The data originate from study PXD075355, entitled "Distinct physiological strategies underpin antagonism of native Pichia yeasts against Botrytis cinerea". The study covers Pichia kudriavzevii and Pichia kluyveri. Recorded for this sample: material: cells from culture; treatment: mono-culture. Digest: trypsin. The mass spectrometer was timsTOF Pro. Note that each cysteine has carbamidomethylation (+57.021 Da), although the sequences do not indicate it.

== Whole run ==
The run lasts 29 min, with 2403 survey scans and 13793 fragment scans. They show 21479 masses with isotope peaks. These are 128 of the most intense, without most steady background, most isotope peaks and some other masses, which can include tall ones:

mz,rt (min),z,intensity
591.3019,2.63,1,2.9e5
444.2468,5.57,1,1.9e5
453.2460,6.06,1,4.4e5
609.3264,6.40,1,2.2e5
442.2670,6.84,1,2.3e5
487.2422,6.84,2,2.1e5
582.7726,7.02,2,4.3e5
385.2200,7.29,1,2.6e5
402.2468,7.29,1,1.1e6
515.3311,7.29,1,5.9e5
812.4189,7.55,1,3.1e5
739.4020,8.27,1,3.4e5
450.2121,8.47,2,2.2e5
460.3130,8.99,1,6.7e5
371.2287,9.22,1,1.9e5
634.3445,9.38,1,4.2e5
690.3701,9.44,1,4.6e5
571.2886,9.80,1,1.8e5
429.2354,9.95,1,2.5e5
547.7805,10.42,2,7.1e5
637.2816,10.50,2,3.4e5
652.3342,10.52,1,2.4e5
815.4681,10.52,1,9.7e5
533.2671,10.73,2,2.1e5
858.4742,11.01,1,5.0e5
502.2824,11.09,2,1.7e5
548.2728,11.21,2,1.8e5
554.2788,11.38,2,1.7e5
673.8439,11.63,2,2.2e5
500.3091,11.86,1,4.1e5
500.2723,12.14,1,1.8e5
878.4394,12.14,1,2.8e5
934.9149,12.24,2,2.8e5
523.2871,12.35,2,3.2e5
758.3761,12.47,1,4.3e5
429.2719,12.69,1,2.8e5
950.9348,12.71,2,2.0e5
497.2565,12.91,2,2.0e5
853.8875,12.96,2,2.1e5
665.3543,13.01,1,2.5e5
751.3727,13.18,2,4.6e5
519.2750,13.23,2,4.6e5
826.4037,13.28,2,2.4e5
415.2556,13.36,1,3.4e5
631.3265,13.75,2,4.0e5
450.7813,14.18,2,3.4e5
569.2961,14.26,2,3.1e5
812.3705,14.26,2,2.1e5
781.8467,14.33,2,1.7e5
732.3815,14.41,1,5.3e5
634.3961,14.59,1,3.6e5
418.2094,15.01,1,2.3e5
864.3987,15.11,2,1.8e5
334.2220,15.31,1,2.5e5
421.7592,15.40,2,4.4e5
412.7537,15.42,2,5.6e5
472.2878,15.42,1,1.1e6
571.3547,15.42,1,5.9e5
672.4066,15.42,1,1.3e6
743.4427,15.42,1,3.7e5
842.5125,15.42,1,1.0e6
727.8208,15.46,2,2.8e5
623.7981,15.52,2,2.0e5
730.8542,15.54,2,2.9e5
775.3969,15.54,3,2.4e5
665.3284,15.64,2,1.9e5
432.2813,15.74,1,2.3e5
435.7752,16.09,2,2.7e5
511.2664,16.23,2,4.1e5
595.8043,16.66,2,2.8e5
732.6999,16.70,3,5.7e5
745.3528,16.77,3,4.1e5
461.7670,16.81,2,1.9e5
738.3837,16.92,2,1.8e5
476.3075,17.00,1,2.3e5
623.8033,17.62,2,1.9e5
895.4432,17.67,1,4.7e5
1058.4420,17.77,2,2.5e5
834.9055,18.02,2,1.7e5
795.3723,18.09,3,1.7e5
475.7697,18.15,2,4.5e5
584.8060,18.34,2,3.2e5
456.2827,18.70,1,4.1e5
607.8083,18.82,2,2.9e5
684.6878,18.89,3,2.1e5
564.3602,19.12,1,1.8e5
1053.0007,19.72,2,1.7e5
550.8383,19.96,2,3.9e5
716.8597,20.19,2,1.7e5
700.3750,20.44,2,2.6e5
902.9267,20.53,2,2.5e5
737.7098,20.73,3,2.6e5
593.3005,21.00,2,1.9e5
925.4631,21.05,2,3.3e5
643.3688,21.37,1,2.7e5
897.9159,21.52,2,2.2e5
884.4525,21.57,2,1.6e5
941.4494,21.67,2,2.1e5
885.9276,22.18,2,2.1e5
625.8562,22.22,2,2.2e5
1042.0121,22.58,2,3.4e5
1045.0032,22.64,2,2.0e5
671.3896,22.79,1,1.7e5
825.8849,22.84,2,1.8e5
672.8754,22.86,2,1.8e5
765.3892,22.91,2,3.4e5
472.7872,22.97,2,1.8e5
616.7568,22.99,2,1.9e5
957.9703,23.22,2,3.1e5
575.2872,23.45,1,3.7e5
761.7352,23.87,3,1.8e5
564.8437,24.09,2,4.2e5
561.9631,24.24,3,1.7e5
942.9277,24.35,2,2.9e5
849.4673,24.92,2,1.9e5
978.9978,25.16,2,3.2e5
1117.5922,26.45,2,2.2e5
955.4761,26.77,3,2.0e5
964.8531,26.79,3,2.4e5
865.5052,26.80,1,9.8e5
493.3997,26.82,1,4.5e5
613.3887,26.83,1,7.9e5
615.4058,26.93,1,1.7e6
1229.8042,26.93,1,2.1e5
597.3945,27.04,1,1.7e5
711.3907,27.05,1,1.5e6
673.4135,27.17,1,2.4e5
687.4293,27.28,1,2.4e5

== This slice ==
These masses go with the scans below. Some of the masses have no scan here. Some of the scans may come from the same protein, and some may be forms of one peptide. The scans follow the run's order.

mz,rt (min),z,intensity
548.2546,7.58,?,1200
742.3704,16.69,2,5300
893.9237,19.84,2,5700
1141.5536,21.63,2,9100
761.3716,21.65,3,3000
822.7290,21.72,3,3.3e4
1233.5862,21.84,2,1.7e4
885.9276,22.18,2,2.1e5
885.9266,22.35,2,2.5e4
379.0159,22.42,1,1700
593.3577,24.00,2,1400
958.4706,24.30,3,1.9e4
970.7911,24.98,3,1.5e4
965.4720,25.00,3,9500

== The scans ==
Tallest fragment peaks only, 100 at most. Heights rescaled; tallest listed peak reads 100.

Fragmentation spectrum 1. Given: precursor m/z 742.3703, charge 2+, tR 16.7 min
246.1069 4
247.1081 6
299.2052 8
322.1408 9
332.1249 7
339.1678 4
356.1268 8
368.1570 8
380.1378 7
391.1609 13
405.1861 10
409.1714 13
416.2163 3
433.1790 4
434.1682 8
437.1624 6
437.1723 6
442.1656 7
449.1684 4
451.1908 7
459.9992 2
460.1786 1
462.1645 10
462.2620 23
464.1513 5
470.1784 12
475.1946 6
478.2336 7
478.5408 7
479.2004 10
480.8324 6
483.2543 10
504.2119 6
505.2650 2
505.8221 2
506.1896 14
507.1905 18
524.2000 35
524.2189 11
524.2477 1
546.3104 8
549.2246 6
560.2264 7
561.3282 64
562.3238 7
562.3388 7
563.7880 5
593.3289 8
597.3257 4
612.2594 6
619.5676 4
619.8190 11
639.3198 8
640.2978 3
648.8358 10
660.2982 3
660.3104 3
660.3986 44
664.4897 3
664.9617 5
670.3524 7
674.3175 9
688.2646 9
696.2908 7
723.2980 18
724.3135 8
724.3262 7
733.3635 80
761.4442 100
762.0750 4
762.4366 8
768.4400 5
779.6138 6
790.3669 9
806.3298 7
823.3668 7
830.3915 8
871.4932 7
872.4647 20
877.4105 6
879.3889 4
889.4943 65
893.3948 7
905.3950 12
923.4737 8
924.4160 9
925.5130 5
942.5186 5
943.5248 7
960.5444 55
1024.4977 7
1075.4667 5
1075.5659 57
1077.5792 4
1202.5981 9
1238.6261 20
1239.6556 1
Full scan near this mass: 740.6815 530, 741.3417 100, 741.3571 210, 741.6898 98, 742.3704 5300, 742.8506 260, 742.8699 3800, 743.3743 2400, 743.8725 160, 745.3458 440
Identified fragments: 462.2620 y4, 561.3282 y5 +V, 660.3986 y6 +V, 761.4442 y7 +T, 889.4943 y8 +Q, 960.5444 y9 +A, 1075.5659 y10 +D, 1238.6261 y11 +Y, 619.8190 y11++, 670.3524 y12++ +T, 246.1069 b3 +SGT, 409.1714 b4 +Y, 524.2000 b5 +D, 723.2980 b7 +AQ, 871.4932 y8-H2O, 872.4647 y8-NH3, 942.5186 y9-H2O, 943.5248 y9-NH3, 391.1609 b4-H2O, 506.1896 b5-H2O, 806.3298 b8-H2O, 905.3950 b9-H2O, 733.3635 p-H2O++, 322.1408 internal-GTY
Rank 1: SGTYDAQTVVDTVK 0.99

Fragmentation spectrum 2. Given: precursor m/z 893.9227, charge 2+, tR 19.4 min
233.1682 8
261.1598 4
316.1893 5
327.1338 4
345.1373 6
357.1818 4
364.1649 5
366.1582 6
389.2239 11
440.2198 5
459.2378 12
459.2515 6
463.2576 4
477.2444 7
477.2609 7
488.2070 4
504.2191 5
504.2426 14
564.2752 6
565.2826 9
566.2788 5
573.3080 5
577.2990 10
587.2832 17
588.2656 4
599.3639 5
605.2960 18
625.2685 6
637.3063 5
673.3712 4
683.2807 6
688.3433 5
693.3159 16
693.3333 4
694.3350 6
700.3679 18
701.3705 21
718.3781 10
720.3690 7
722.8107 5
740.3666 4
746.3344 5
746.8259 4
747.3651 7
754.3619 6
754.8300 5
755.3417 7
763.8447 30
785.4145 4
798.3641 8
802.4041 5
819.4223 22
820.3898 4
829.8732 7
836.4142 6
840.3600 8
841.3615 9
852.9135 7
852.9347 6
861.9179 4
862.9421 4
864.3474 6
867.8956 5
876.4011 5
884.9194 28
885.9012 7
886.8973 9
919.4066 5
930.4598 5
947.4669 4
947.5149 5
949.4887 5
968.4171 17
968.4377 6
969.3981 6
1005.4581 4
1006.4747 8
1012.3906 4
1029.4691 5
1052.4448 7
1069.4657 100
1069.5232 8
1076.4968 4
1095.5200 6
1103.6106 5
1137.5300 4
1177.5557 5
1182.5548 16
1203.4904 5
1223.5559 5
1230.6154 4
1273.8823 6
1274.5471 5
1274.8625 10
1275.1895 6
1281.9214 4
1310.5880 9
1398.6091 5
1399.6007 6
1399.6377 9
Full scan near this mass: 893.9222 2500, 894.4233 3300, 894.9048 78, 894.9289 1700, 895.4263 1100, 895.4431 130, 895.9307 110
Identified fragments: 364.1649 y3 +CGK, 477.2444 y4 +L, 564.2752 y5 +S, 693.3159 y6 +E, 840.3600 y7 +M[Oxidation], 968.4171 y8 +Q, 1069.4657 y9 +T, 1182.5548 y10 +I, 1398.6091 y12 +DT, 763.8447 y13++ +Q, 820.3898 y14++ +I, 261.1598 b2 +FI, 389.2239 b3 +Q, 504.2426 b4 +D, 605.2960 b5 +T, 718.3781 b6 +I, 819.4223 b7 +T, 947.4669 b8 +Q, 1223.5559 b10 +M[Oxidation]E, 1310.5880 b11 +S, 459.2378 y4-H2O, 1052.4448 y9-NH3, 754.8300 y13-H2O++, 755.3417 y13-NH3++, 587.2832 b5-H2O, 588.2656 b5-NH3, 700.3679 b6-H2O, 802.4041 b7-NH3, 930.4598 b8-NH3, 1076.4968 b9-H2O, 233.1682 a2, 577.2990 a5, 861.9179 p-CH4SO++, 884.9194 p-H2O++, 316.1893 internal-TIT, 345.1373 internal-QDT, 1399.6007 y12 13C
Rank 1: FIQDTITQM[Oxidation]ESLCGK 0.99

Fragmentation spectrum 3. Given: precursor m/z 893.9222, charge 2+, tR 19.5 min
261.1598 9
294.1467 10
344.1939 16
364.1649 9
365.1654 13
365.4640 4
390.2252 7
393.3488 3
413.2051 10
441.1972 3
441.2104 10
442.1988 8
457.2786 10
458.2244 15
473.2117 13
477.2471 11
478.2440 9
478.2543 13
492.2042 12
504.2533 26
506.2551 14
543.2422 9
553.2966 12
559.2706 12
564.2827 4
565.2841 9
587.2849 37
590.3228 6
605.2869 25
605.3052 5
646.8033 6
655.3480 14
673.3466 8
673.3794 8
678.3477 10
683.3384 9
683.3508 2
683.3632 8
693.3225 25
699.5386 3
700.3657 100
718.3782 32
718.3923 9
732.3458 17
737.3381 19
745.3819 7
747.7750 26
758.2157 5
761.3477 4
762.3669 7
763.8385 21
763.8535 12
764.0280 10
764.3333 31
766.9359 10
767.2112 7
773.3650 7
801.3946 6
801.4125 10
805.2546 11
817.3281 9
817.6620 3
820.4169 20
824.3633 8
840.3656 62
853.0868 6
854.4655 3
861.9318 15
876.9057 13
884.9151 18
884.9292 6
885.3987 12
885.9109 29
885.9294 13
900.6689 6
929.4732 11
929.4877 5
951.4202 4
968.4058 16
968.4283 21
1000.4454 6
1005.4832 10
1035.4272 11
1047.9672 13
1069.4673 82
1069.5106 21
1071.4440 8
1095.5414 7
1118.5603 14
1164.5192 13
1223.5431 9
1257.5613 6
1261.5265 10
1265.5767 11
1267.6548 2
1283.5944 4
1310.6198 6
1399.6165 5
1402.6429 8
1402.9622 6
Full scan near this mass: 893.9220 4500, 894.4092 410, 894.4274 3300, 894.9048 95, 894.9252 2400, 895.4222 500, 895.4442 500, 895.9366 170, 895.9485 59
The same precursor as scan 2 and at about the same time. The peaks in common include scan 2's y3, y4, y5, y6, y7, y8, y9 and y13++.
Identified fragments: 364.1649 y3 +CGK, 477.2471 y4 +L, 564.2827 y5 +S, 693.3225 y6 +E, 840.3656 y7 +M[Oxidation], 968.4283 y8 +Q, 1069.4673 y9 +T, 1283.5944 y11 +TI, 763.8385 y13++ +QD, 261.1598 b2 +FI, 504.2533 b4 +QD, 605.2869 b5 +T, 718.3782 b6 +I, 1223.5431 b10, 1164.5192 y10-H2O, 1265.5767 y11-H2O, 587.2849 b5-H2O, 700.3657 b6-H2O, 801.4125 b7-H2O, 929.4732 b8-H2O, 884.9151 p-H2O++, 885.3987 p-NH3++, 458.2244 internal-IQDT, 764.3333 y13++ 13C
Rank 1: FIQDTITQM[Oxidation]ESLCGK 0.99

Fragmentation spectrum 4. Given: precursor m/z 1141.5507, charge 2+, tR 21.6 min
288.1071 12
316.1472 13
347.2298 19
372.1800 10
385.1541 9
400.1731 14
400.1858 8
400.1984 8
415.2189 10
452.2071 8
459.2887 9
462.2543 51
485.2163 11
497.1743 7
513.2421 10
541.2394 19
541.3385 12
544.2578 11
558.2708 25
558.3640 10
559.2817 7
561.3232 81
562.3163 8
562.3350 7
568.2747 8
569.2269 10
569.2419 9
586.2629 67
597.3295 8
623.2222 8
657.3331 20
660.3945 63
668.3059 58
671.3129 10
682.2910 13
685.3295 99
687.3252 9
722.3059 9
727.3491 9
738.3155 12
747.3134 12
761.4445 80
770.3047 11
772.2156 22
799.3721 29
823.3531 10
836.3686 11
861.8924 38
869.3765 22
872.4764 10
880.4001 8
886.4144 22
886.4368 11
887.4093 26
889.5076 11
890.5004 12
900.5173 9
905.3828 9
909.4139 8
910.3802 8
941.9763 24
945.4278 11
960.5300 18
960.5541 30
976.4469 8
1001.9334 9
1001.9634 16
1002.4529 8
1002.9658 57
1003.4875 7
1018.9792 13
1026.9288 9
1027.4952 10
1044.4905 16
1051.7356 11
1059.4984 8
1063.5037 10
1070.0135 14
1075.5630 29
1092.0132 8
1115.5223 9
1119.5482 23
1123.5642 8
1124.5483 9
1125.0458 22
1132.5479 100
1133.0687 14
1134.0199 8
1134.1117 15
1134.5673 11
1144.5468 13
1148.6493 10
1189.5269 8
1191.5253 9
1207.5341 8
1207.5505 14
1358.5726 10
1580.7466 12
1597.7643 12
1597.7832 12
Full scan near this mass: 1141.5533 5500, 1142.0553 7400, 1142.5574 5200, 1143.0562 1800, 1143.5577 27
Relative to scan 1, this peptide measures about 798.36 Da heavier. Recurring here: scan 1's y4, y5, y6, y7, y8, y9 and y10. Shifted by that mass: scan 1's b3 to 1044.4905 (b10 here), b4 to 1207.5341 (b11 here).
Identified fragments: 347.2298 y3 +TVK, 462.2543 y4 +D, 561.3232 y5 +V, 660.3945 y6 +V, 761.4445 y7 +T, 889.5076 y8 +Q, 960.5300 y9 +A, 1075.5630 y10 +D, 1597.7643 y15, 941.9763 y17++ +WV, 1063.5037 y19++ +NE, 1092.0132 y20++ +G, 400.1858 b4, 586.2629 b5 +W, 685.3295 b6 +V, 799.3721 b7 +N, 886.4144 b8 +S, 1044.4905 b10 +GT, 1207.5341 b11 +Y, 872.4764 y8-NH3, 1580.7466 y15-NH3, 569.2419 b5-NH3, 668.3059 b6-NH3, 869.3765 b8-NH3, 1189.5269 b11-H2O, 558.2708 a5, 657.3331 a6, 1132.5479 p-H2O++, 400.1984 internal-WVN, 415.2189 internal-TVVD
Rank 1: VGNEWVNSGTYDAQTVVDTVK 0.99

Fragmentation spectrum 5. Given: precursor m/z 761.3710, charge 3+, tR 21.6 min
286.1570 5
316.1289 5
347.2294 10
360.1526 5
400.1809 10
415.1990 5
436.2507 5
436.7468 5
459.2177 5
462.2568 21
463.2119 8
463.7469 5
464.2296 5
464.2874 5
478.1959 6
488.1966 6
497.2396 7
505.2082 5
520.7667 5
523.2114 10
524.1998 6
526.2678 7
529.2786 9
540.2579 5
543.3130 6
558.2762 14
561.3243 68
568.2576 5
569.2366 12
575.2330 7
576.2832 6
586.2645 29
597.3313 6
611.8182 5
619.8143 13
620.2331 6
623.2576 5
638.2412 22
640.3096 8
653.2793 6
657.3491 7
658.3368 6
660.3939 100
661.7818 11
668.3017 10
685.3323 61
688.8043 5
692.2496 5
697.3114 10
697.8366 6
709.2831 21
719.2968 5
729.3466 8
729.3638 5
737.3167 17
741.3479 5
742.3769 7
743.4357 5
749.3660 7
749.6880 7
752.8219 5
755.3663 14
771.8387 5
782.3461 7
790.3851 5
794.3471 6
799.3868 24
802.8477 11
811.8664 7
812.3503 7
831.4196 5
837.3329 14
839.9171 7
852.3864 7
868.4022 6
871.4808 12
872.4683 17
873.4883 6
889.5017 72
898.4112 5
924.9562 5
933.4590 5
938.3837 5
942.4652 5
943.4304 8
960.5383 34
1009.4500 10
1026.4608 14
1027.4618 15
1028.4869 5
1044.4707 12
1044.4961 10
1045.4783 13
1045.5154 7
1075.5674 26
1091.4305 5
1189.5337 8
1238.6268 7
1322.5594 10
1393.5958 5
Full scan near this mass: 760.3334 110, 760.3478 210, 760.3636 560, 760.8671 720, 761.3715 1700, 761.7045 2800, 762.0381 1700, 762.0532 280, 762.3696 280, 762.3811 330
The same neutral mass as scan 4, in a different charge state and at about the same time. Recurring here: that scan's b10, y3, y4, y5, y6, y8, y9 and y10.
Identified fragments: 347.2294 y3 +TVK, 462.2568 y4 +D, 561.3243 y5 +V, 660.3939 y6 +V, 889.5017 y8 +QT, 960.5383 y9 +A, 1075.5674 y10 +D, 1238.6268 y11 +Y, 619.8143 y11++, 742.3769 y14++ +SGT, 400.1809 b4, 586.2645 b5 +W, 685.3323 b6 +V, 943.4304 b9 +NSG, 1044.4707 b10 +T, 1322.5594 b12 +YD, 1393.5958 b13 +A, 543.3130 y5-H2O, 743.4357 y7-H2O, 871.4808 y8-H2O, 872.4683 y8-NH3, 436.2507 y8-H2O++, 436.7468 y8-NH3++, 529.2786 y10-H2O++, 790.3851 y15-H2O++, 839.9171 y16-H2O++, 933.4590 y17-NH3++, 568.2576 b5-H2O, 569.2366 b5-NH3, 668.3017 b6-NH3, 782.3461 b7-NH3, 868.4022 b8-H2O, 1026.4608 b10-H2O, 1027.4618 b10-NH3, 1189.5337 b11-H2O, 755.3663 p-H2O+++, 286.1570 internal-WV, 316.1289 internal-EW, 360.1526 internal-NSGT, 415.1990 internal-EWV, 478.1959 internal-YDAQ, 1045.4783 b10 13C
Rank 1: VGNEWVNSGTYDAQTVVDTVK 0.99

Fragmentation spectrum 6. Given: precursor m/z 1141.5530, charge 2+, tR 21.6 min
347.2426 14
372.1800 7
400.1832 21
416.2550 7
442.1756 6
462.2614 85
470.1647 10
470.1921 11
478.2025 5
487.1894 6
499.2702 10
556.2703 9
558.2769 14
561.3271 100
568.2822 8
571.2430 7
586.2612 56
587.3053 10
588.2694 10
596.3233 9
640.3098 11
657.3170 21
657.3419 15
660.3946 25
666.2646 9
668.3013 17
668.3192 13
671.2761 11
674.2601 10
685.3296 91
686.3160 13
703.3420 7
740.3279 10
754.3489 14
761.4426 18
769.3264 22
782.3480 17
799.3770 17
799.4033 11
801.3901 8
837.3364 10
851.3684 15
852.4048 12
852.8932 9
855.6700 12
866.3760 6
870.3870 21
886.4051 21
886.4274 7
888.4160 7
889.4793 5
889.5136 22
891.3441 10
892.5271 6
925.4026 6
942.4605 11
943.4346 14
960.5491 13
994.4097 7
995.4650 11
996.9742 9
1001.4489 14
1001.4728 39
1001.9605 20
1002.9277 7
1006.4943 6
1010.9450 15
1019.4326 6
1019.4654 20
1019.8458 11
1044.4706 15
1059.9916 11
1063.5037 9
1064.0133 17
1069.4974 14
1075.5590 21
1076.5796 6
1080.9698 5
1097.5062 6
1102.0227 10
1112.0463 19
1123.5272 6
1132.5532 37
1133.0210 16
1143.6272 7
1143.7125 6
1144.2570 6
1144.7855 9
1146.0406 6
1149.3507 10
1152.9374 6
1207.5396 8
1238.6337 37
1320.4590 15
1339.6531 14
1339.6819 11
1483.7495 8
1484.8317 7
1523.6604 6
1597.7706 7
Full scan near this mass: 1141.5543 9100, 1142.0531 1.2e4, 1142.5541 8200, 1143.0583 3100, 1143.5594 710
The same neutral mass as scan 5, at another charge and at about the same time. Recurring here: scan 5's b10, y4, y5, y6, y8, y9, y10 and y11.
Identified fragments: 462.2614 y4, 561.3271 y5 +V, 660.3946 y6 +V, 761.4426 y7 +T, 889.5136 y8 +Q, 960.5491 y9 +A, 1075.5590 y10 +D, 1238.6337 y11 +Y, 1339.6819 y12 +T, 1483.7495 y14 +SG, 1597.7706 y15 +N, 1006.4943 y18++ +EWV, 1063.5037 y19++ +N, 400.1832 b4, 586.2612 b5 +W, 685.3296 b6 +V, 799.3770 b7 +N, 886.4051 b8 +S, 943.4346 b9 +G, 1044.4706 b10 +T, 1207.5396 b11 +Y, 668.3013 b6-NH3, 782.3480 b7-NH3, 925.4026 b9-H2O, 657.3419 a6, 1132.5532 p-H2O++, 1133.0210 p-NH3++, 1064.0133 y19++ 13C
Rank 1: VGNEWVNSGTYDAQTVVDTVK 0.99

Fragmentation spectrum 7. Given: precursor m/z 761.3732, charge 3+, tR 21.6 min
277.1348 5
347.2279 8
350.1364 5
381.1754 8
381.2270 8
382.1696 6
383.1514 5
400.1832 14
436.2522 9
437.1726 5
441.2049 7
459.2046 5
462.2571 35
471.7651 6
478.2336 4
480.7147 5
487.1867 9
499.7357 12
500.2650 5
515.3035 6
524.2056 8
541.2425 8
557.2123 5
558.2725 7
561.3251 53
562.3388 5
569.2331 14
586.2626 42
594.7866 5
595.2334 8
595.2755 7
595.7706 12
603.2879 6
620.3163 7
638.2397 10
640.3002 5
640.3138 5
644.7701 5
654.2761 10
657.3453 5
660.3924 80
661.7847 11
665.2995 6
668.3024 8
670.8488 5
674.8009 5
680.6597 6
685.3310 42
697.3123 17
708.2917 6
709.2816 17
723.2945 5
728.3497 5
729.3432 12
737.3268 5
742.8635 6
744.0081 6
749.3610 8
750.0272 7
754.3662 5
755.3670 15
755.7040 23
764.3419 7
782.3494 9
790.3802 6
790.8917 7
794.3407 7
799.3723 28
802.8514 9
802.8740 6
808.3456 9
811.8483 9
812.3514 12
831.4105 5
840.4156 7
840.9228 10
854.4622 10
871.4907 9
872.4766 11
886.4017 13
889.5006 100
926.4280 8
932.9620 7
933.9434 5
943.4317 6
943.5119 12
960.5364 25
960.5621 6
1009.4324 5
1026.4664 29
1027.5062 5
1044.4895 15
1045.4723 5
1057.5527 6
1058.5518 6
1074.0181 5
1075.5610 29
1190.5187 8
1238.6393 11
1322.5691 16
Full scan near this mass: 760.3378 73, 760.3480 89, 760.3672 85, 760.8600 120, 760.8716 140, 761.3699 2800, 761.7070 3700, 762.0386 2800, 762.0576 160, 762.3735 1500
The same neutral mass as scan 6, in a different charge state and at about the same time. The peaks in common include that scan's b10, y4, y5, y6, y8, y9, y10 and y11.
Identified fragments: 347.2279 y3 +TVK, 462.2571 y4 +D, 561.3251 y5 +V, 660.3924 y6 +V, 381.2270 y7++ +T, 889.5006 y8 +Q, 960.5364 y9 +A, 1075.5610 y10 +D, 1238.6393 y11 +Y, 728.3497 y20+++, 400.1832 b4, 586.2626 b5 +W, 685.3310 b6 +V, 799.3723 b7 +N, 886.4017 b8 +S, 943.4317 b9 +G, 1044.4895 b10 +T, 1322.5691 b12 +YD, 871.4907 y8-H2O, 872.4766 y8-NH3, 436.2522 y8-H2O++, 943.5119 y9-NH3, 471.7651 y9-H2O++, 1057.5527 y10-H2O, 1058.5518 y10-NH3, 790.3802 y15-H2O++, 840.4156 y16-NH3++, 932.9620 y17-H2O++, 382.1696 b4-H2O, 383.1514 b4-NH3, 569.2331 b5-NH3, 668.3024 b6-NH3, 782.3494 b7-NH3, 1026.4664 b10-H2O, 1190.5187 b11-NH3, 755.3670 p-H2O+++, 755.7040 p-NH3+++, 350.1364 internal-YDA, 840.9228 y16-NH3++ 13C
Rank 1: VGNEWVNSGTYDAQTVVDTVK 0.99

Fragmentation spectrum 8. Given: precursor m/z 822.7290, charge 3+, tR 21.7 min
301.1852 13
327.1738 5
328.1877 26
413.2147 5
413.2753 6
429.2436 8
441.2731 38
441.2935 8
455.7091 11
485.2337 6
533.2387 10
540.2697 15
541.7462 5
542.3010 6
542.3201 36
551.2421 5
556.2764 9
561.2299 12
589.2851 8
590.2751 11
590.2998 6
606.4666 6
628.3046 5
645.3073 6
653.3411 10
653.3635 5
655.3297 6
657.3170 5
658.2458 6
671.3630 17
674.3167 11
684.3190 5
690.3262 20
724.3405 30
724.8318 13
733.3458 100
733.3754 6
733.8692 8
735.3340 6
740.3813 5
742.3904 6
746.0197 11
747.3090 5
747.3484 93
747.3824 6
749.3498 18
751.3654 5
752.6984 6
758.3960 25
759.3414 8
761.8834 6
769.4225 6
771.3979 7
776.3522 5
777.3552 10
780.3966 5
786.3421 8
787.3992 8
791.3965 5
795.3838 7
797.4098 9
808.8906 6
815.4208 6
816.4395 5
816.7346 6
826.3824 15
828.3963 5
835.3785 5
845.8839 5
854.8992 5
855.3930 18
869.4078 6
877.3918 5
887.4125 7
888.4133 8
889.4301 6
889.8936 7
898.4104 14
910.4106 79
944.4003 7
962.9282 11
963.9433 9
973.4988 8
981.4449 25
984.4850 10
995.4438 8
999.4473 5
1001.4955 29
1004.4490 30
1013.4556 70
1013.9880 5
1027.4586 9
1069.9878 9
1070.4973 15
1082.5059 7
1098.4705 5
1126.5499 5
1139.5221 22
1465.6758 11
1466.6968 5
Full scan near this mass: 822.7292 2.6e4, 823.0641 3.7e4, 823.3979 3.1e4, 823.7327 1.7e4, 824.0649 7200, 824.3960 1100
Identified fragments: 301.1852 y3 +PGK, 429.2436 y4 +Q, 589.2851 y5 +C, 690.3262 y6 +T, 747.3484 y7 +G, 910.4106 y8 +Y, 455.7091 y8++, 981.4449 y9 +A, 1082.5059 y10 +T, 541.7462 y10++, 1139.5221 y11 +G, 1465.6758 y14 +PTQ, 733.3458 y14++, 826.3824 y15++ +W, 854.8992 y16++ +G, 898.4104 y17++ +S, 962.9282 y18++ +E, 1013.4556 y19++ +T, 1069.9878 y20++ +I, 1126.5499 y21++ +L, 751.3654 y21+++, 328.1877 b3 +DVL, 441.2731 b4 +I, 542.3201 b5 +T, 671.3630 b6 +E, 758.3960 b7 +S, 815.4208 b8 +G, 1001.4955 b9 +W, 533.2387 y10-NH3++, 724.3405 y14-H2O++, 724.8318 y14-NH3++, 845.8839 y16-H2O++, 889.8936 y17-NH3++, 1004.4490 y19-H2O++, 740.3813 b7-H2O, 797.4098 b8-H2O, 413.2753 a4, 973.4988 a9, 816.7346 p-H2O+++, 485.2337 internal-PTQGT, 556.2764 internal-PTQGTA, 1070.4973 y20++ 13C
Rank 1: DVLITESGWPTQGTAYGTCQPGK 0.99

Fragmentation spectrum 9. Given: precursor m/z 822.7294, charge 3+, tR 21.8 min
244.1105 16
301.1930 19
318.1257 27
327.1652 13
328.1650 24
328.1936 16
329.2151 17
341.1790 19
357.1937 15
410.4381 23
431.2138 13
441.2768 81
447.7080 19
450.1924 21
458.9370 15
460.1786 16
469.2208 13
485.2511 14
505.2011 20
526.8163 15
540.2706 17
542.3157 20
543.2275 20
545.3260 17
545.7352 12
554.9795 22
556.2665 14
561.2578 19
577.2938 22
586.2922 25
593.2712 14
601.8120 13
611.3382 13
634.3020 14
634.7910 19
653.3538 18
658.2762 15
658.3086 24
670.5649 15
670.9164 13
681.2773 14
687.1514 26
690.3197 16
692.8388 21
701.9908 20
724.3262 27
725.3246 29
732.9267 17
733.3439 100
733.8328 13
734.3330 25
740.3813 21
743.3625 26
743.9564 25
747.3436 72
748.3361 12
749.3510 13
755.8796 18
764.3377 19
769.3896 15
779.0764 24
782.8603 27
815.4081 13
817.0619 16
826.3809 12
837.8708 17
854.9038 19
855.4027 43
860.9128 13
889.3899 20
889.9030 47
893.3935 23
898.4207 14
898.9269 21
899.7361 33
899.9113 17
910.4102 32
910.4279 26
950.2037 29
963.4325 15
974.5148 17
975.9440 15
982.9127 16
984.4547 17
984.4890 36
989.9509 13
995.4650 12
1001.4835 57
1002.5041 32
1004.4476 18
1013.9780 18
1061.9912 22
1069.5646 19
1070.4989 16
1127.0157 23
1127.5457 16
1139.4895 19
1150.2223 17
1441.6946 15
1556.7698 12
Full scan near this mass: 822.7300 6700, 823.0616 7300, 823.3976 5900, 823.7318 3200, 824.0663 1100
The same precursor as scan 8 and at about the same time. Shared peaks include scan 8's y3, y6, y7, y8, y14++, y15++, y16++ and y17++.
Identified fragments: 301.1930 y3 +PGK, 690.3197 y6 +TCQ, 747.3436 y7 +G, 910.4102 y8 +Y, 634.3020 y12++, 733.3439 y14++ +PT, 826.3809 y15++ +W, 854.9038 y16++ +G, 898.4207 y17++ +S, 441.2768 b4, 542.3157 b5 +T, 815.4081 b8 +ESG, 1001.4835 b9 +W, 1556.7698 b15, 893.3935 y8-NH3, 963.4325 y9-H2O, 561.2578 y11-H2O++, 724.3262 y14-H2O++, 889.3899 y17-H2O++, 889.9030 y17-NH3++, 1004.4476 y19-H2O++, 653.3538 b6-H2O, 740.3813 b7-H2O, 817.0619 p-NH3+++, 327.1652 internal-PTQ, 431.2138 internal-ITES, 898.9269 y17++ 13C
Rank 1: DVLITESGWPTQGTAYGTCQPGK 0.99

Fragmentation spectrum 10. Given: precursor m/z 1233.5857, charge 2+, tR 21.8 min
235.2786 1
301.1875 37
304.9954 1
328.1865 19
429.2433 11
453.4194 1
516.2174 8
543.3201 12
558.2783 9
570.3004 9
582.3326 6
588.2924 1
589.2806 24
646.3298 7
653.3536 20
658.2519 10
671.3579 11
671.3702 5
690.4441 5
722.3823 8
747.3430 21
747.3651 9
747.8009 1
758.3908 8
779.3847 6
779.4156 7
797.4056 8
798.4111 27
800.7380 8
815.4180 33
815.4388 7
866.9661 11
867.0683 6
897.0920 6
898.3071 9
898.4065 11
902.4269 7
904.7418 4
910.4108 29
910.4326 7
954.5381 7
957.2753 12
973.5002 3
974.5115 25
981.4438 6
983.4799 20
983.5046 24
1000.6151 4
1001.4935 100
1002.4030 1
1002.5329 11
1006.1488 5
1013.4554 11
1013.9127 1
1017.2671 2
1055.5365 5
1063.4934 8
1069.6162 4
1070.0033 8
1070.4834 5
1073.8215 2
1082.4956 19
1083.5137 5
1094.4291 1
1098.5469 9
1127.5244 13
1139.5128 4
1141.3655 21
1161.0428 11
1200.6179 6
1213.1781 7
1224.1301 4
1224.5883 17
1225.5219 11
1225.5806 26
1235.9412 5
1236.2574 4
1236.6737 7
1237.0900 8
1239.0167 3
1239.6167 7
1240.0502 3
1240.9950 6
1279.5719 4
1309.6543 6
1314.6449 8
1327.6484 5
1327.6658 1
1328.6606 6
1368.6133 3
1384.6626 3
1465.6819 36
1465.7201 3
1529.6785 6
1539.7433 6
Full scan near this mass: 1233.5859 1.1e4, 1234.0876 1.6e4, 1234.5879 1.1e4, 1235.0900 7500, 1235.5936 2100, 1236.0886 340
Same neutral mass as scan 8, in a different charge state and at about the same time. Shared peaks include scan 8's y8, y9, y10, y11, y14, y17++, y19++ and y20++.
Identified fragments: 301.1875 y3 +PGK, 429.2433 y4 +Q, 589.2806 y5 +C, 747.3430 y7 +GT, 910.4108 y8 +Y, 981.4438 y9 +A, 1082.4956 y10 +T, 1139.5128 y11 +G, 1368.6133 y13 +TQ, 1465.6819 y14 +P, 898.4065 y17++ +SGW, 1013.4554 y19++ +TE, 1070.0033 y20++ +I, 328.1865 b3 +DVL, 671.3579 b6 +ITE, 758.3908 b7 +S, 815.4180 b8 +G, 1001.4935 b9 +W, 1098.5469 b10 +P, 1327.6484 b12 +TQ, 1384.6626 b13 +G, 653.3536 b6-H2O, 797.4056 b8-H2O, 983.4799 b9-H2O, 1309.6543 b12-H2O, 1539.7433 b15-NH3, 973.5002 a9, 1224.5883 p-H2O++, 1328.6606 b12 13C
Rank 1: DVLITESGWPTQGTAYGTCQPGK 0.99

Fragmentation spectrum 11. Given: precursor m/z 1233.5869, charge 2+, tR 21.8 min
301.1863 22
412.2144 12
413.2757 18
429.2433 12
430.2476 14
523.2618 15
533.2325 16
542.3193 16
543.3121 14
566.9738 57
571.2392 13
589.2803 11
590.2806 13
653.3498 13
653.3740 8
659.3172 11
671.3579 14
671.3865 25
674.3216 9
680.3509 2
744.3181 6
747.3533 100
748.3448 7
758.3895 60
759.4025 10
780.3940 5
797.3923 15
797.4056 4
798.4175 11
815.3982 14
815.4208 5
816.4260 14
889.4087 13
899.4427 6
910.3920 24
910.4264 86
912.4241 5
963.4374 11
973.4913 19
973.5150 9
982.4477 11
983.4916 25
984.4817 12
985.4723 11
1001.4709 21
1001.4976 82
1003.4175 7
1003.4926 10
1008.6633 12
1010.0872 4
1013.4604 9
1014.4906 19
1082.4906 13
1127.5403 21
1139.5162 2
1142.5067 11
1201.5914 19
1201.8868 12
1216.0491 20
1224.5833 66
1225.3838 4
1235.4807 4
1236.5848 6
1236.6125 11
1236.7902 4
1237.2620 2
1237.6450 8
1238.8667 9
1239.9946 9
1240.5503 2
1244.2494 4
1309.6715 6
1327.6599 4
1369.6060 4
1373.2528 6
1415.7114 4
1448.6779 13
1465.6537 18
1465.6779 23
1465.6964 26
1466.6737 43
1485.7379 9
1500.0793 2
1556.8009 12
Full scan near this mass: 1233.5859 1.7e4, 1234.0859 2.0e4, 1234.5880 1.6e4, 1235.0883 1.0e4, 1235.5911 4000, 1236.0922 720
Same precursor as scan 10 and at about the same time. Shared peaks include that scan's y4, y5, y7, y8, y10, y11, y14 and y19++.
Identified fragments: 301.1863 y3 +PGK, 429.2433 y4 +Q, 589.2803 y5 +C, 747.3533 y7 +GT, 910.3920 y8 +Y, 1082.4906 y10 +TA, 1139.5162 y11 +G, 1465.6779 y14 +PTQ, 1013.4604 y19++, 542.3193 b5, 671.3579 b6 +E, 758.3895 b7 +S, 815.4208 b8 +G, 1001.4976 b9 +W, 1327.6599 b12 +PTQ, 1485.7379 b14 +GT, 412.2144 y4-NH3, 963.4374 y9-H2O, 889.4087 y17-H2O++, 653.3498 b6-H2O, 797.4056 b8-H2O, 983.4916 b9-H2O, 1224.5833 p-H2O++
Rank 1: DVLITESGWPTQGTAYGTCQPGK 0.99

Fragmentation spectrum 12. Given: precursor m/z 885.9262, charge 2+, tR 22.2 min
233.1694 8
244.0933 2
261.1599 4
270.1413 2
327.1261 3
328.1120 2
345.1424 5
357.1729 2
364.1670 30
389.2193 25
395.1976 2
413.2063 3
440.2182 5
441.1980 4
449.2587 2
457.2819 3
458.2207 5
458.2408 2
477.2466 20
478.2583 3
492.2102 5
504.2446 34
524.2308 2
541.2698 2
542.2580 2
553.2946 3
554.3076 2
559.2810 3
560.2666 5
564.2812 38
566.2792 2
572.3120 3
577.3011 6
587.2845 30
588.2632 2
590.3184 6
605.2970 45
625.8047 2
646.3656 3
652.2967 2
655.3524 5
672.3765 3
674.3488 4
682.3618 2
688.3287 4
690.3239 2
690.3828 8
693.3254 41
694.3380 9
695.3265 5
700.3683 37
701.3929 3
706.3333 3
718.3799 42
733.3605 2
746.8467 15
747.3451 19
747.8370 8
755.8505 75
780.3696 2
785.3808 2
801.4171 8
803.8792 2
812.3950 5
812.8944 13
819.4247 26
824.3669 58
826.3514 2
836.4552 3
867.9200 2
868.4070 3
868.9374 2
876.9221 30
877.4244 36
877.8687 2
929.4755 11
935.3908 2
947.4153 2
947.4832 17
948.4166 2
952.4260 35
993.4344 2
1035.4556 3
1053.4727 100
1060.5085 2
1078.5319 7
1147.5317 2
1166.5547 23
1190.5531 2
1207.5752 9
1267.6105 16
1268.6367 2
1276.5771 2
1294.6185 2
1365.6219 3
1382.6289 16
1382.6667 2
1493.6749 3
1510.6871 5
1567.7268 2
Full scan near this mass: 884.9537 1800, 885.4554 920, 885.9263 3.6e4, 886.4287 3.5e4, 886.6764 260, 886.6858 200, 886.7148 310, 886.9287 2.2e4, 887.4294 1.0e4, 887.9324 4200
Relative to scan 3, the neutral mass is about 15.99 Da lighter. The peaks in common include scan 3's b2, b4, b5, b6, y3, y4, y5 and y6. Shifted by that mass: that scan's b10 to 1207.5752, y7 to 824.3669, y8 to 952.4260, y9 to 1053.4727, y11 to 1267.6105.
Identified fragments: 364.1670 y3 +CGK, 477.2466 y4 +L, 564.2812 y5 +S, 693.3254 y6 +E, 824.3669 y7 +M, 952.4260 y8 +Q, 1053.4727 y9 +T, 1166.5547 y10 +I, 1267.6105 y11 +T, 1382.6289 y12 +D, 1510.6871 y13 +Q, 755.8505 y13++, 812.3950 y14++ +I, 261.1599 b2 +FI, 389.2193 b3 +Q, 504.2446 b4 +D, 605.2970 b5 +T, 718.3799 b6 +I, 819.4247 b7 +T, 947.4832 b8 +Q, 1078.5319 b9 +M, 1207.5752 b10 +E, 1294.6185 b11 +S, 1567.7268 b13 +LC, 935.3908 y8-NH3, 1035.4556 y9-H2O, 1365.6219 y12-NH3, 1493.6749 y13-NH3, 746.8467 y13-H2O++, 747.3451 y13-NH3++, 803.8792 y14-NH3++, 587.2845 b5-H2O, 588.2632 b5-NH3, 700.3683 b6-H2O, 801.4171 b7-H2O, 929.4755 b8-H2O, 1060.5085 b9-H2O, 1190.5531 b10-NH3, 1276.5771 b11-H2O, 233.1694 a2, 577.3011 a5, 690.3828 a6, 876.9221 p-H2O++, 877.4244 p-NH3++, 244.0933 internal-QD, 345.1424 internal-QDT
Rank 1: FIQDTITQMESLCGK 0.99

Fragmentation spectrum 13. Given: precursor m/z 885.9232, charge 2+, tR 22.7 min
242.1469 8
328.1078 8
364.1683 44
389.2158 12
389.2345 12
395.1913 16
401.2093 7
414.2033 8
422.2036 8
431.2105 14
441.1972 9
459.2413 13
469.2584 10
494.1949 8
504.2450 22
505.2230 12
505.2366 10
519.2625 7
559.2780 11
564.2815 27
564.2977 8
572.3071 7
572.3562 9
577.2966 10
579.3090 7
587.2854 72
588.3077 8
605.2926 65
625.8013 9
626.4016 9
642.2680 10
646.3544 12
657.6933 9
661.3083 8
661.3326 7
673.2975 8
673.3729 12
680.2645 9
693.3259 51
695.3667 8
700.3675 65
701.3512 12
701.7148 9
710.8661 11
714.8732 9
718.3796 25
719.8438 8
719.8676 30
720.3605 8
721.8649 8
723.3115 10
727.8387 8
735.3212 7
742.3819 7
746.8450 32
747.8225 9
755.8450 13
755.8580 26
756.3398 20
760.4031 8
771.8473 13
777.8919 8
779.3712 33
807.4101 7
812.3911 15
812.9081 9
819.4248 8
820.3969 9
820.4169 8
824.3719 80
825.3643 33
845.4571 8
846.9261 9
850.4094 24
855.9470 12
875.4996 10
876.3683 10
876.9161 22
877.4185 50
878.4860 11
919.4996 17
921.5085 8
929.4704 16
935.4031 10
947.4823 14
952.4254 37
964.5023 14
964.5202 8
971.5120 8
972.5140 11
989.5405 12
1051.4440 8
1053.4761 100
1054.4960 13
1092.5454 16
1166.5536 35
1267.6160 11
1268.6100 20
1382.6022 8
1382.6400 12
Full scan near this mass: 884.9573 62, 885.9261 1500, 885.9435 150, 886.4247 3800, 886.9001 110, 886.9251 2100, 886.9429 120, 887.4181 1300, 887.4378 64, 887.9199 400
The same precursor as scan 12. The peaks in common include scan 12's y7, y8, y9, y10, y11, y12, y13++ and y14++.
Identified fragments: 364.1683 y3 +CGK, 564.2815 y5 +SL, 693.3259 y6 +E, 824.3719 y7 +M, 952.4254 y8 +Q, 1053.4761 y9 +T, 1166.5536 y10 +I, 1267.6160 y11 +T, 1382.6400 y12 +D, 755.8450 y13++ +Q, 812.3911 y14++ +I, 389.2158 b3 +FIQ, 504.2450 b4 +D, 605.2926 b5 +T, 718.3796 b6 +I, 819.4248 b7 +T, 947.4823 b8 +Q, 459.2413 y4-H2O, 935.4031 y8-NH3, 625.8013 y11-NH3++, 746.8450 y13-H2O++, 587.2854 b5-H2O, 700.3675 b6-H2O, 701.3512 b6-NH3, 929.4704 b8-H2O, 577.2966 a5, 876.9161 p-H2O++, 877.4185 p-NH3++, 756.3398 y13++ 13C
Rank 1: FIQDTITQMESLCGK 0.99

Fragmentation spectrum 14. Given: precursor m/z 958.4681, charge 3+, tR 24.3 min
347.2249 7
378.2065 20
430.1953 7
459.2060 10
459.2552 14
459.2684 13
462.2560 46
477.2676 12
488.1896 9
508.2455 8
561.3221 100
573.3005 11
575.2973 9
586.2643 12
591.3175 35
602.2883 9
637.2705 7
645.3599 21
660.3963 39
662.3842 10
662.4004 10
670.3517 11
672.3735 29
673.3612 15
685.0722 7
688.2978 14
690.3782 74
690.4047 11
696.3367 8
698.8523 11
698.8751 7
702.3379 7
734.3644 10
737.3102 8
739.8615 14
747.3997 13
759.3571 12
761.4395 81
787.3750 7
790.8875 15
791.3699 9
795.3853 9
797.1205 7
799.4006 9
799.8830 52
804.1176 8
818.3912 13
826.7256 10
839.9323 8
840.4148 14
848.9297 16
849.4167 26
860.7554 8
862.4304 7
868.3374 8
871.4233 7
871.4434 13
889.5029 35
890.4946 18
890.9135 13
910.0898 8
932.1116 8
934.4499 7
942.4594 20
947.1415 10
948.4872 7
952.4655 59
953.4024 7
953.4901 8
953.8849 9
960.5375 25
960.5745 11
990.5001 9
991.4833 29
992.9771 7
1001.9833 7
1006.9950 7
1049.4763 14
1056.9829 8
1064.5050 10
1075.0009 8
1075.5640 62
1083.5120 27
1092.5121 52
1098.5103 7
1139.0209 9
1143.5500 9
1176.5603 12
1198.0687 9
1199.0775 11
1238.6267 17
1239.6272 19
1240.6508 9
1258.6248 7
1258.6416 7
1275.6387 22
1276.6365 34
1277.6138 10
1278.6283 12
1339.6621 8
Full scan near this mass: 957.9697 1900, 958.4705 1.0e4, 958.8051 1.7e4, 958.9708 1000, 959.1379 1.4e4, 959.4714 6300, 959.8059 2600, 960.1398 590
Compared with scan 7, the neutral mass is about 591.28 Da heavier. Shared peaks include that scan's y3, y4, y5, y6, y8, y9, y10 and y11.
Identified fragments: 347.2249 y3 +TVK, 462.2560 y4 +D, 561.3221 y5 +V, 660.3963 y6 +V, 761.4395 y7 +T, 889.5029 y8 +Q, 960.5375 y9 +A, 1075.5640 y10 +D, 1238.6267 y11 +Y, 1339.6621 y12 +T, 670.3517 y12++, 698.8523 y13++ +G, 799.8830 y15++ +N[Deamidated]S, 849.4167 y16++ +V, 942.4594 y17++ +W, 1006.9950 y18++ +E, 1092.5121 y20++ +GN, 1199.0775 y22++ +NV, 378.2065 b3 +IYT, 477.2676 b4 +V, 591.3175 b5 +N, 690.3782 b6 +V, 747.3997 b7 +G, 990.5001 b9 +NE, 1176.5603 b10 +W, 1275.6387 b11 +V, 790.8875 y15-H2O++, 791.3699 y15-NH3++, 840.4148 y16-H2O++, 1083.5120 y20-H2O++, 459.2552 b4-H2O, 573.3005 b5-H2O, 672.3735 b6-H2O, 673.3612 b6-NH3, 1258.6248 b11-NH3, 662.3842 a6, 952.4655 p-H2O+++, 1239.6272 y11 13C, 1276.6365 b11 13C
Rank 1: IYTVNVGNEWVN[Deamidated]SGTYDAQTVVDTVK 0.85; alternatively IYTVNVGN[Deamidated]EWVNSGTYDAQTVVDTVK 0.05

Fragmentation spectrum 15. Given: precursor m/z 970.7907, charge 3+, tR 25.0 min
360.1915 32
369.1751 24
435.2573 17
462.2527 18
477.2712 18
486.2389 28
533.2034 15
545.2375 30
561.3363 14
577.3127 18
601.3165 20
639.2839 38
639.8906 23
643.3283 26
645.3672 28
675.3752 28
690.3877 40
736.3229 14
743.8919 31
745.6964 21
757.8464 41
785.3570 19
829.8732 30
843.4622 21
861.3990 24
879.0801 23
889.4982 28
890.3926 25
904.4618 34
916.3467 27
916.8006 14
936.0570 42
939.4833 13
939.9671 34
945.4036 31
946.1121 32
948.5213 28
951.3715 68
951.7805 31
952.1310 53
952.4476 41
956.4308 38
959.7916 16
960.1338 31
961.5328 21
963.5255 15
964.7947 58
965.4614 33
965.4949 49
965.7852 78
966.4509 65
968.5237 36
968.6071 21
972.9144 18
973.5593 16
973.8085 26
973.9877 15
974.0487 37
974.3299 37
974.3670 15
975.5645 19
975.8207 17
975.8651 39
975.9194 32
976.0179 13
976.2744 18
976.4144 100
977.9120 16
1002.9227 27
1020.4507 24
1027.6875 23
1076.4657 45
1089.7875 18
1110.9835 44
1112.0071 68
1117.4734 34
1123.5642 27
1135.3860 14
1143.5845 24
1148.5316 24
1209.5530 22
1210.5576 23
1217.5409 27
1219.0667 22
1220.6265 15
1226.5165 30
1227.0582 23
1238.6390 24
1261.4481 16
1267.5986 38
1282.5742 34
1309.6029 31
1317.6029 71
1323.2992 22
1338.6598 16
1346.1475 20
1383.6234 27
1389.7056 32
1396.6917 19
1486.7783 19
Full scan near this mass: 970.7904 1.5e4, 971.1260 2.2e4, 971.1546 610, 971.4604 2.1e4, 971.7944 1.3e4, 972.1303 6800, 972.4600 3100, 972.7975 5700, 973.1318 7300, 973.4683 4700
Identified fragments: 462.2527 y4, 889.4982 y8, 1238.6390 y11 +YDA, 1396.6917 y13 +GT, 1110.9835 y20++, 1217.5409 y22++ +NV, 1317.6029 y24++ +TV, 477.2712 b4, 690.3877 b6 +NV, 1220.6265 y11-H2O, 360.1915 b3-H2O, 964.7947 p-H2O+++
Rank 1: IYTVNVGNEWVNSGTYDAQTVVDTVK, carrying a calcium ion in place of two protons (+37.947 Da) at an undetermined site 0.40

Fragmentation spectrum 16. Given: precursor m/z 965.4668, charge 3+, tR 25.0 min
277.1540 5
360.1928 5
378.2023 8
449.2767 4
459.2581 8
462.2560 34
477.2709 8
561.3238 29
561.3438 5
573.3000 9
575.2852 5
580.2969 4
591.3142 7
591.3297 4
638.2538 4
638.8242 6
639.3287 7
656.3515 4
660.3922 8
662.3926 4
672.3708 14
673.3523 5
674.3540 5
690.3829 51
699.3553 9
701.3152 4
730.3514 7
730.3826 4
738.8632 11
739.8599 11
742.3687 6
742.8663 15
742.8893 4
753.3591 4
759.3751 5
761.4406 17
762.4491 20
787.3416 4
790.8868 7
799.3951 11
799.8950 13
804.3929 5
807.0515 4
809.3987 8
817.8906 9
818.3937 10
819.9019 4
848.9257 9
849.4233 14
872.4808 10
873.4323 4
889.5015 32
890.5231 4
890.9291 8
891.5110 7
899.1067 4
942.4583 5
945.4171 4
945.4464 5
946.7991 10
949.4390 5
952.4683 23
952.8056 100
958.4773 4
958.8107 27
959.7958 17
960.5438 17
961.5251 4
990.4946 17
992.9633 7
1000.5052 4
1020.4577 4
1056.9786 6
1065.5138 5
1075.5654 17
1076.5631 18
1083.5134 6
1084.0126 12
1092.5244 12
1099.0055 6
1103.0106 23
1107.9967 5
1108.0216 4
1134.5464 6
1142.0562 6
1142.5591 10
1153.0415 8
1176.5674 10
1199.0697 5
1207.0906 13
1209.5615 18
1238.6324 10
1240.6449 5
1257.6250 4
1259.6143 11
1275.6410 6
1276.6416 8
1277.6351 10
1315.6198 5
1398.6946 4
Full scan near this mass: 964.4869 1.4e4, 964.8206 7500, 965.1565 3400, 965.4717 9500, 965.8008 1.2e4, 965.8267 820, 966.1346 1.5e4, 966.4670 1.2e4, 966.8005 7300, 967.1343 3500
Compared with scan 14, the neutral mass is about 21.00 Da heavier. The peaks in common include that scan's y4, y5, y6, y7, y8, y9, y10 and y11. Shifted by that mass, divided by the ion's charge: scan 14's y20++ to 1103.0106, y22++ to 1209.5615.
Identified fragments: 462.2560 y4, 561.3238 y5 +V, 660.3922 y6 +V, 761.4406 y7 +T, 889.5015 y8 +Q, 960.5438 y9 +A, 1075.5654 y10 +D, 1238.6324 y11 +Y, 742.3687 y14++ +SGT, 799.3951 y15++ +N, 848.9257 y16++ +V, 1103.0106 y20++, 1209.5615 y22++ +NV, 277.1540 b2 +IY, 378.2023 b3 +T, 477.2709 b4 +V, 591.3142 b5 +N, 690.3829 b6 +V, 872.4808 y8-NH3, 360.1928 b3-H2O, 459.2581 b4-H2O, 573.3000 b5-H2O, 672.3708 b6-H2O, 673.3523 b6-NH3, 730.3826 b7-NH3, 449.2767 a4, 662.3926 a6, 959.7958 p-NH3+++, 799.8950 y15++ 13C, 849.4233 y16++ 13C, 1076.5631 y10 13C
Rank 1: IYTVNVGNEWVNSGTYDAQTVVDTVK + a sodium ion in place of a proton (+21.982 Da) (site open) 0.90

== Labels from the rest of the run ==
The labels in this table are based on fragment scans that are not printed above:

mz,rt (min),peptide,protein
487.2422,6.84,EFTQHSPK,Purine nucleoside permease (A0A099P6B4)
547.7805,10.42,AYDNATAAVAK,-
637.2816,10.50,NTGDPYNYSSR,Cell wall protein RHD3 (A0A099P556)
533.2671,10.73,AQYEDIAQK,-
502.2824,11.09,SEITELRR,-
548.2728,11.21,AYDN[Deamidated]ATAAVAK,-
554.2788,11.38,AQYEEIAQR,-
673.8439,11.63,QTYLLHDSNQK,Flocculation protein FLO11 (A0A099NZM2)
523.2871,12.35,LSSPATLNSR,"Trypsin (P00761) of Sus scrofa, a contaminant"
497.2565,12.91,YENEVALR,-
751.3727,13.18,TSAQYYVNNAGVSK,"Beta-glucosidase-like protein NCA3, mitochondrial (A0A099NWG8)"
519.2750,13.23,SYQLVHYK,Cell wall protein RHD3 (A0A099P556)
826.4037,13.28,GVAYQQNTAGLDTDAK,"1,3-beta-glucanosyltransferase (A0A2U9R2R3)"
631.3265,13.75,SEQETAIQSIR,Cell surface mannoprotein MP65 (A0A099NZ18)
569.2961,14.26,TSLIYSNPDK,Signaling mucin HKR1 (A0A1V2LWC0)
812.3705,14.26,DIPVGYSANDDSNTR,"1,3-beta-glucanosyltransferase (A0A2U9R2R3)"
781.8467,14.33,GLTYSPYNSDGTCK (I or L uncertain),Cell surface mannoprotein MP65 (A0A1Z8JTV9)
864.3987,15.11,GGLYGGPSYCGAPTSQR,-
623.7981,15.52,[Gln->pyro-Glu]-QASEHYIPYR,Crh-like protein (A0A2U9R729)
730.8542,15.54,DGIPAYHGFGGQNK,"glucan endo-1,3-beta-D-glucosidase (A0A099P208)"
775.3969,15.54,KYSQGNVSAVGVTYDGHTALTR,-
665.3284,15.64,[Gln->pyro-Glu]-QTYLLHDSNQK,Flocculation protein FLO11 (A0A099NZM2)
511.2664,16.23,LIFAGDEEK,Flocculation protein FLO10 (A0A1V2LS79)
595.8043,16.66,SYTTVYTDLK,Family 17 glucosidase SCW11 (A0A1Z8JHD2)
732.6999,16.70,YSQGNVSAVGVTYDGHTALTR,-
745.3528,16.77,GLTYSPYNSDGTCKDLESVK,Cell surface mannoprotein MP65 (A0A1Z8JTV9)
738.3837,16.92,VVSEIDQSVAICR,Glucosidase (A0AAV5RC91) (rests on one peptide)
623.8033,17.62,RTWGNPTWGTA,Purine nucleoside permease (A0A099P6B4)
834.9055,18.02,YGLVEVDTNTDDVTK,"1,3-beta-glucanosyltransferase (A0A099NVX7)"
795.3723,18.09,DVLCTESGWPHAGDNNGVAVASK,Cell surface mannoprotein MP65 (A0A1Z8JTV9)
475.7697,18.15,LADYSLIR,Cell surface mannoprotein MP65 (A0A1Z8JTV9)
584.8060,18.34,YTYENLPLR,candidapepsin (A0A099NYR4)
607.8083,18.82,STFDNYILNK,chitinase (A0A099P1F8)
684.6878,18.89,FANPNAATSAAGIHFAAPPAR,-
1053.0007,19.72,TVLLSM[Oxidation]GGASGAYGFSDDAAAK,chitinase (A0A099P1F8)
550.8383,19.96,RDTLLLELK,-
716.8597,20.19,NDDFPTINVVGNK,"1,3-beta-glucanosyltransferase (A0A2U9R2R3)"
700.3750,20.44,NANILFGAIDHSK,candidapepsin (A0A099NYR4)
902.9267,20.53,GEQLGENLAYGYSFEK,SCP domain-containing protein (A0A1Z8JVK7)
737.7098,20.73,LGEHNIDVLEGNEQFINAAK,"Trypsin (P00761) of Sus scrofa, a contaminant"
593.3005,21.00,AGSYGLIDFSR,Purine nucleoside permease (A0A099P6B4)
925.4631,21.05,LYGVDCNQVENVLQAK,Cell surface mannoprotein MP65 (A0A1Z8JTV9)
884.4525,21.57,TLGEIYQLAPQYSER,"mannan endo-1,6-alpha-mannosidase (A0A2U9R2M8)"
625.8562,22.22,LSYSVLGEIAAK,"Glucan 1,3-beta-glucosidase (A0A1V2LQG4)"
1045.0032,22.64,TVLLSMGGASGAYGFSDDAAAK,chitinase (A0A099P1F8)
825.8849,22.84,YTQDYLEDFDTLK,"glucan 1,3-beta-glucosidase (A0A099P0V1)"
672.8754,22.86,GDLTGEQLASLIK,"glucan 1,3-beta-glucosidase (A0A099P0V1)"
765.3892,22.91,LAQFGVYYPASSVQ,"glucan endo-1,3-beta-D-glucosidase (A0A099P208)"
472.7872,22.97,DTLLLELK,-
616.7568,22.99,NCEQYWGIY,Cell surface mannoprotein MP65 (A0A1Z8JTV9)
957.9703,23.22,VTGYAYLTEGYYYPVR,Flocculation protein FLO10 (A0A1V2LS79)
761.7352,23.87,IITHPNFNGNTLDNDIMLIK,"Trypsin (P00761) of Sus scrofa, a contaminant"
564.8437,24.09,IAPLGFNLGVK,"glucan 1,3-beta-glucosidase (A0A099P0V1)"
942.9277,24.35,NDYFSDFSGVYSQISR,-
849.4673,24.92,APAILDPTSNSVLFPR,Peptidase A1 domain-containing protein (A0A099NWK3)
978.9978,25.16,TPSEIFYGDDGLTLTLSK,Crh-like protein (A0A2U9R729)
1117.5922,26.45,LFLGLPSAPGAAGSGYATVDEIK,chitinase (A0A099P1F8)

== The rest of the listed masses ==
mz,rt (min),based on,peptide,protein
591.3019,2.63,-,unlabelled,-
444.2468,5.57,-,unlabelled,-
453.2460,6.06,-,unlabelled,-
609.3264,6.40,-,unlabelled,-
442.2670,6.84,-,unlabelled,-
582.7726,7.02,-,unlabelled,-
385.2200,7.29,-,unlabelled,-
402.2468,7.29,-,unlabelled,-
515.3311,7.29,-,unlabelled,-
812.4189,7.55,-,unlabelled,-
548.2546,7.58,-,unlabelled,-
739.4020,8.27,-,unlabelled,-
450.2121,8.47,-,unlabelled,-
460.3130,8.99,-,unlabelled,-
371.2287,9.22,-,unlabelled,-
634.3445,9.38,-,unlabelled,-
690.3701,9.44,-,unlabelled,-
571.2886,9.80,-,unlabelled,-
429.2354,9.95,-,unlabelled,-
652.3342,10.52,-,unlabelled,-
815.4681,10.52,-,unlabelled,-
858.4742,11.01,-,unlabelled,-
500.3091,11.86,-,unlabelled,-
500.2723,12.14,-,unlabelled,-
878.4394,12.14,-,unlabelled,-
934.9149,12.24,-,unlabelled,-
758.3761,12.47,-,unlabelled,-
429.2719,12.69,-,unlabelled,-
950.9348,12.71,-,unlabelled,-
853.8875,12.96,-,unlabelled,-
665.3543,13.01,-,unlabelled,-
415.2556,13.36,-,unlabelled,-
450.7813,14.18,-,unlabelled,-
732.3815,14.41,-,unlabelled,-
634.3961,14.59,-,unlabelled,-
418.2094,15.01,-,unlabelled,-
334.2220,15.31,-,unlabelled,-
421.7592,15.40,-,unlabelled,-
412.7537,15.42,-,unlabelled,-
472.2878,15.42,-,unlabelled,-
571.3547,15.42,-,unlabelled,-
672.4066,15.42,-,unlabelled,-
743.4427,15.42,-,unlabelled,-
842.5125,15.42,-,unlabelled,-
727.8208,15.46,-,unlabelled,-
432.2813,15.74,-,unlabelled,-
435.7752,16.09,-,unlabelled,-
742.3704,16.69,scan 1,SGTYDAQTVVDTVK,Cell surface mannoprotein MP65 (A0A099NZ18)
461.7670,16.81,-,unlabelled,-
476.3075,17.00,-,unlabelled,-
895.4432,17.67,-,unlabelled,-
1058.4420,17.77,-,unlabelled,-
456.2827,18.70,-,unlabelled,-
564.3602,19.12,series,"probably a PEG-type polymer or detergent, one of a series 44.026 Da apart in neutral mass",-
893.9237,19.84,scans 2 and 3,FIQDTITQM[Oxidation]ESLCGK,Cell surface mannoprotein MP65 (A0A099NZ18)
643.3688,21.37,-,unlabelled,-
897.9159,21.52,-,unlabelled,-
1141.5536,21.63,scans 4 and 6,VGNEWVNSGTYDAQTVVDTVK,Cell surface mannoprotein MP65 (A0A099NZ18)
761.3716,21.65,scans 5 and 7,VGNEWVNSGTYDAQTVVDTVK,Cell surface mannoprotein MP65 (A0A099NZ18)
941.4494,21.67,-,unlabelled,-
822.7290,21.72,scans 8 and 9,DVLITESGWPTQGTAYGTCQPGK,Cell surface mannoprotein MP65 (A0A099NZ18)
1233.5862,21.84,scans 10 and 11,DVLITESGWPTQGTAYGTCQPGK,Cell surface mannoprotein MP65 (A0A099NZ18)
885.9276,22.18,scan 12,FIQDTITQMESLCGK,Cell surface mannoprotein MP65 (A0A099NZ18)
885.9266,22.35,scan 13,FIQDTITQMESLCGK,Cell surface mannoprotein MP65 (A0A099NZ18)
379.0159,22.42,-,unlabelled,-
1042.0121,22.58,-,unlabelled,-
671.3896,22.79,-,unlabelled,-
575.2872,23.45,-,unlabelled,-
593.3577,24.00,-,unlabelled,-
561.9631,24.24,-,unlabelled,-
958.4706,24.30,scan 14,IYTVNVGNEWVN[Deamidated]SGTYDAQTVVDTVK (site uncertain),Cell surface mannoprotein MP65 (A0A099NZ18)
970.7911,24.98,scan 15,"IYTVNVGNEWVNSGTYDAQTVVDTVK, carrying a calcium ion in place of two protons (+37.947 Da) at an undetermined site (only a guess)","Cell surface mannoprotein MP65 (A0A099NZ18), if the peptide is right"
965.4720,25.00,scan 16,"IYTVNVGNEWVNSGTYDAQTVVDTVK and a sodium ion in place of a proton (+21.982 Da), position not fixed by the fragments",Cell surface mannoprotein MP65 (A0A099NZ18)
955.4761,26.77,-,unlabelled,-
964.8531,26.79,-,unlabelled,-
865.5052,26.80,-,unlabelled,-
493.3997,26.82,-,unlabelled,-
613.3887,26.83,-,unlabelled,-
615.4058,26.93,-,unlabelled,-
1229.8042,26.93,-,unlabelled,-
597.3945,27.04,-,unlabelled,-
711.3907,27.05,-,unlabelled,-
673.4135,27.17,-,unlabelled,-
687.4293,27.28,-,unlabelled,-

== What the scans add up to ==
- Scans 1, 2, 3, 4, 5, 6, 7, 8, 9, 10, 11, 12, 13, 14 and 16: 5 peptides of Cell surface mannoprotein MP65 (JL09_g3586, A0A099NZ18). These scans cover residues 218-243 and 300-337 of its 380 residues. Scan 15 may belong here too.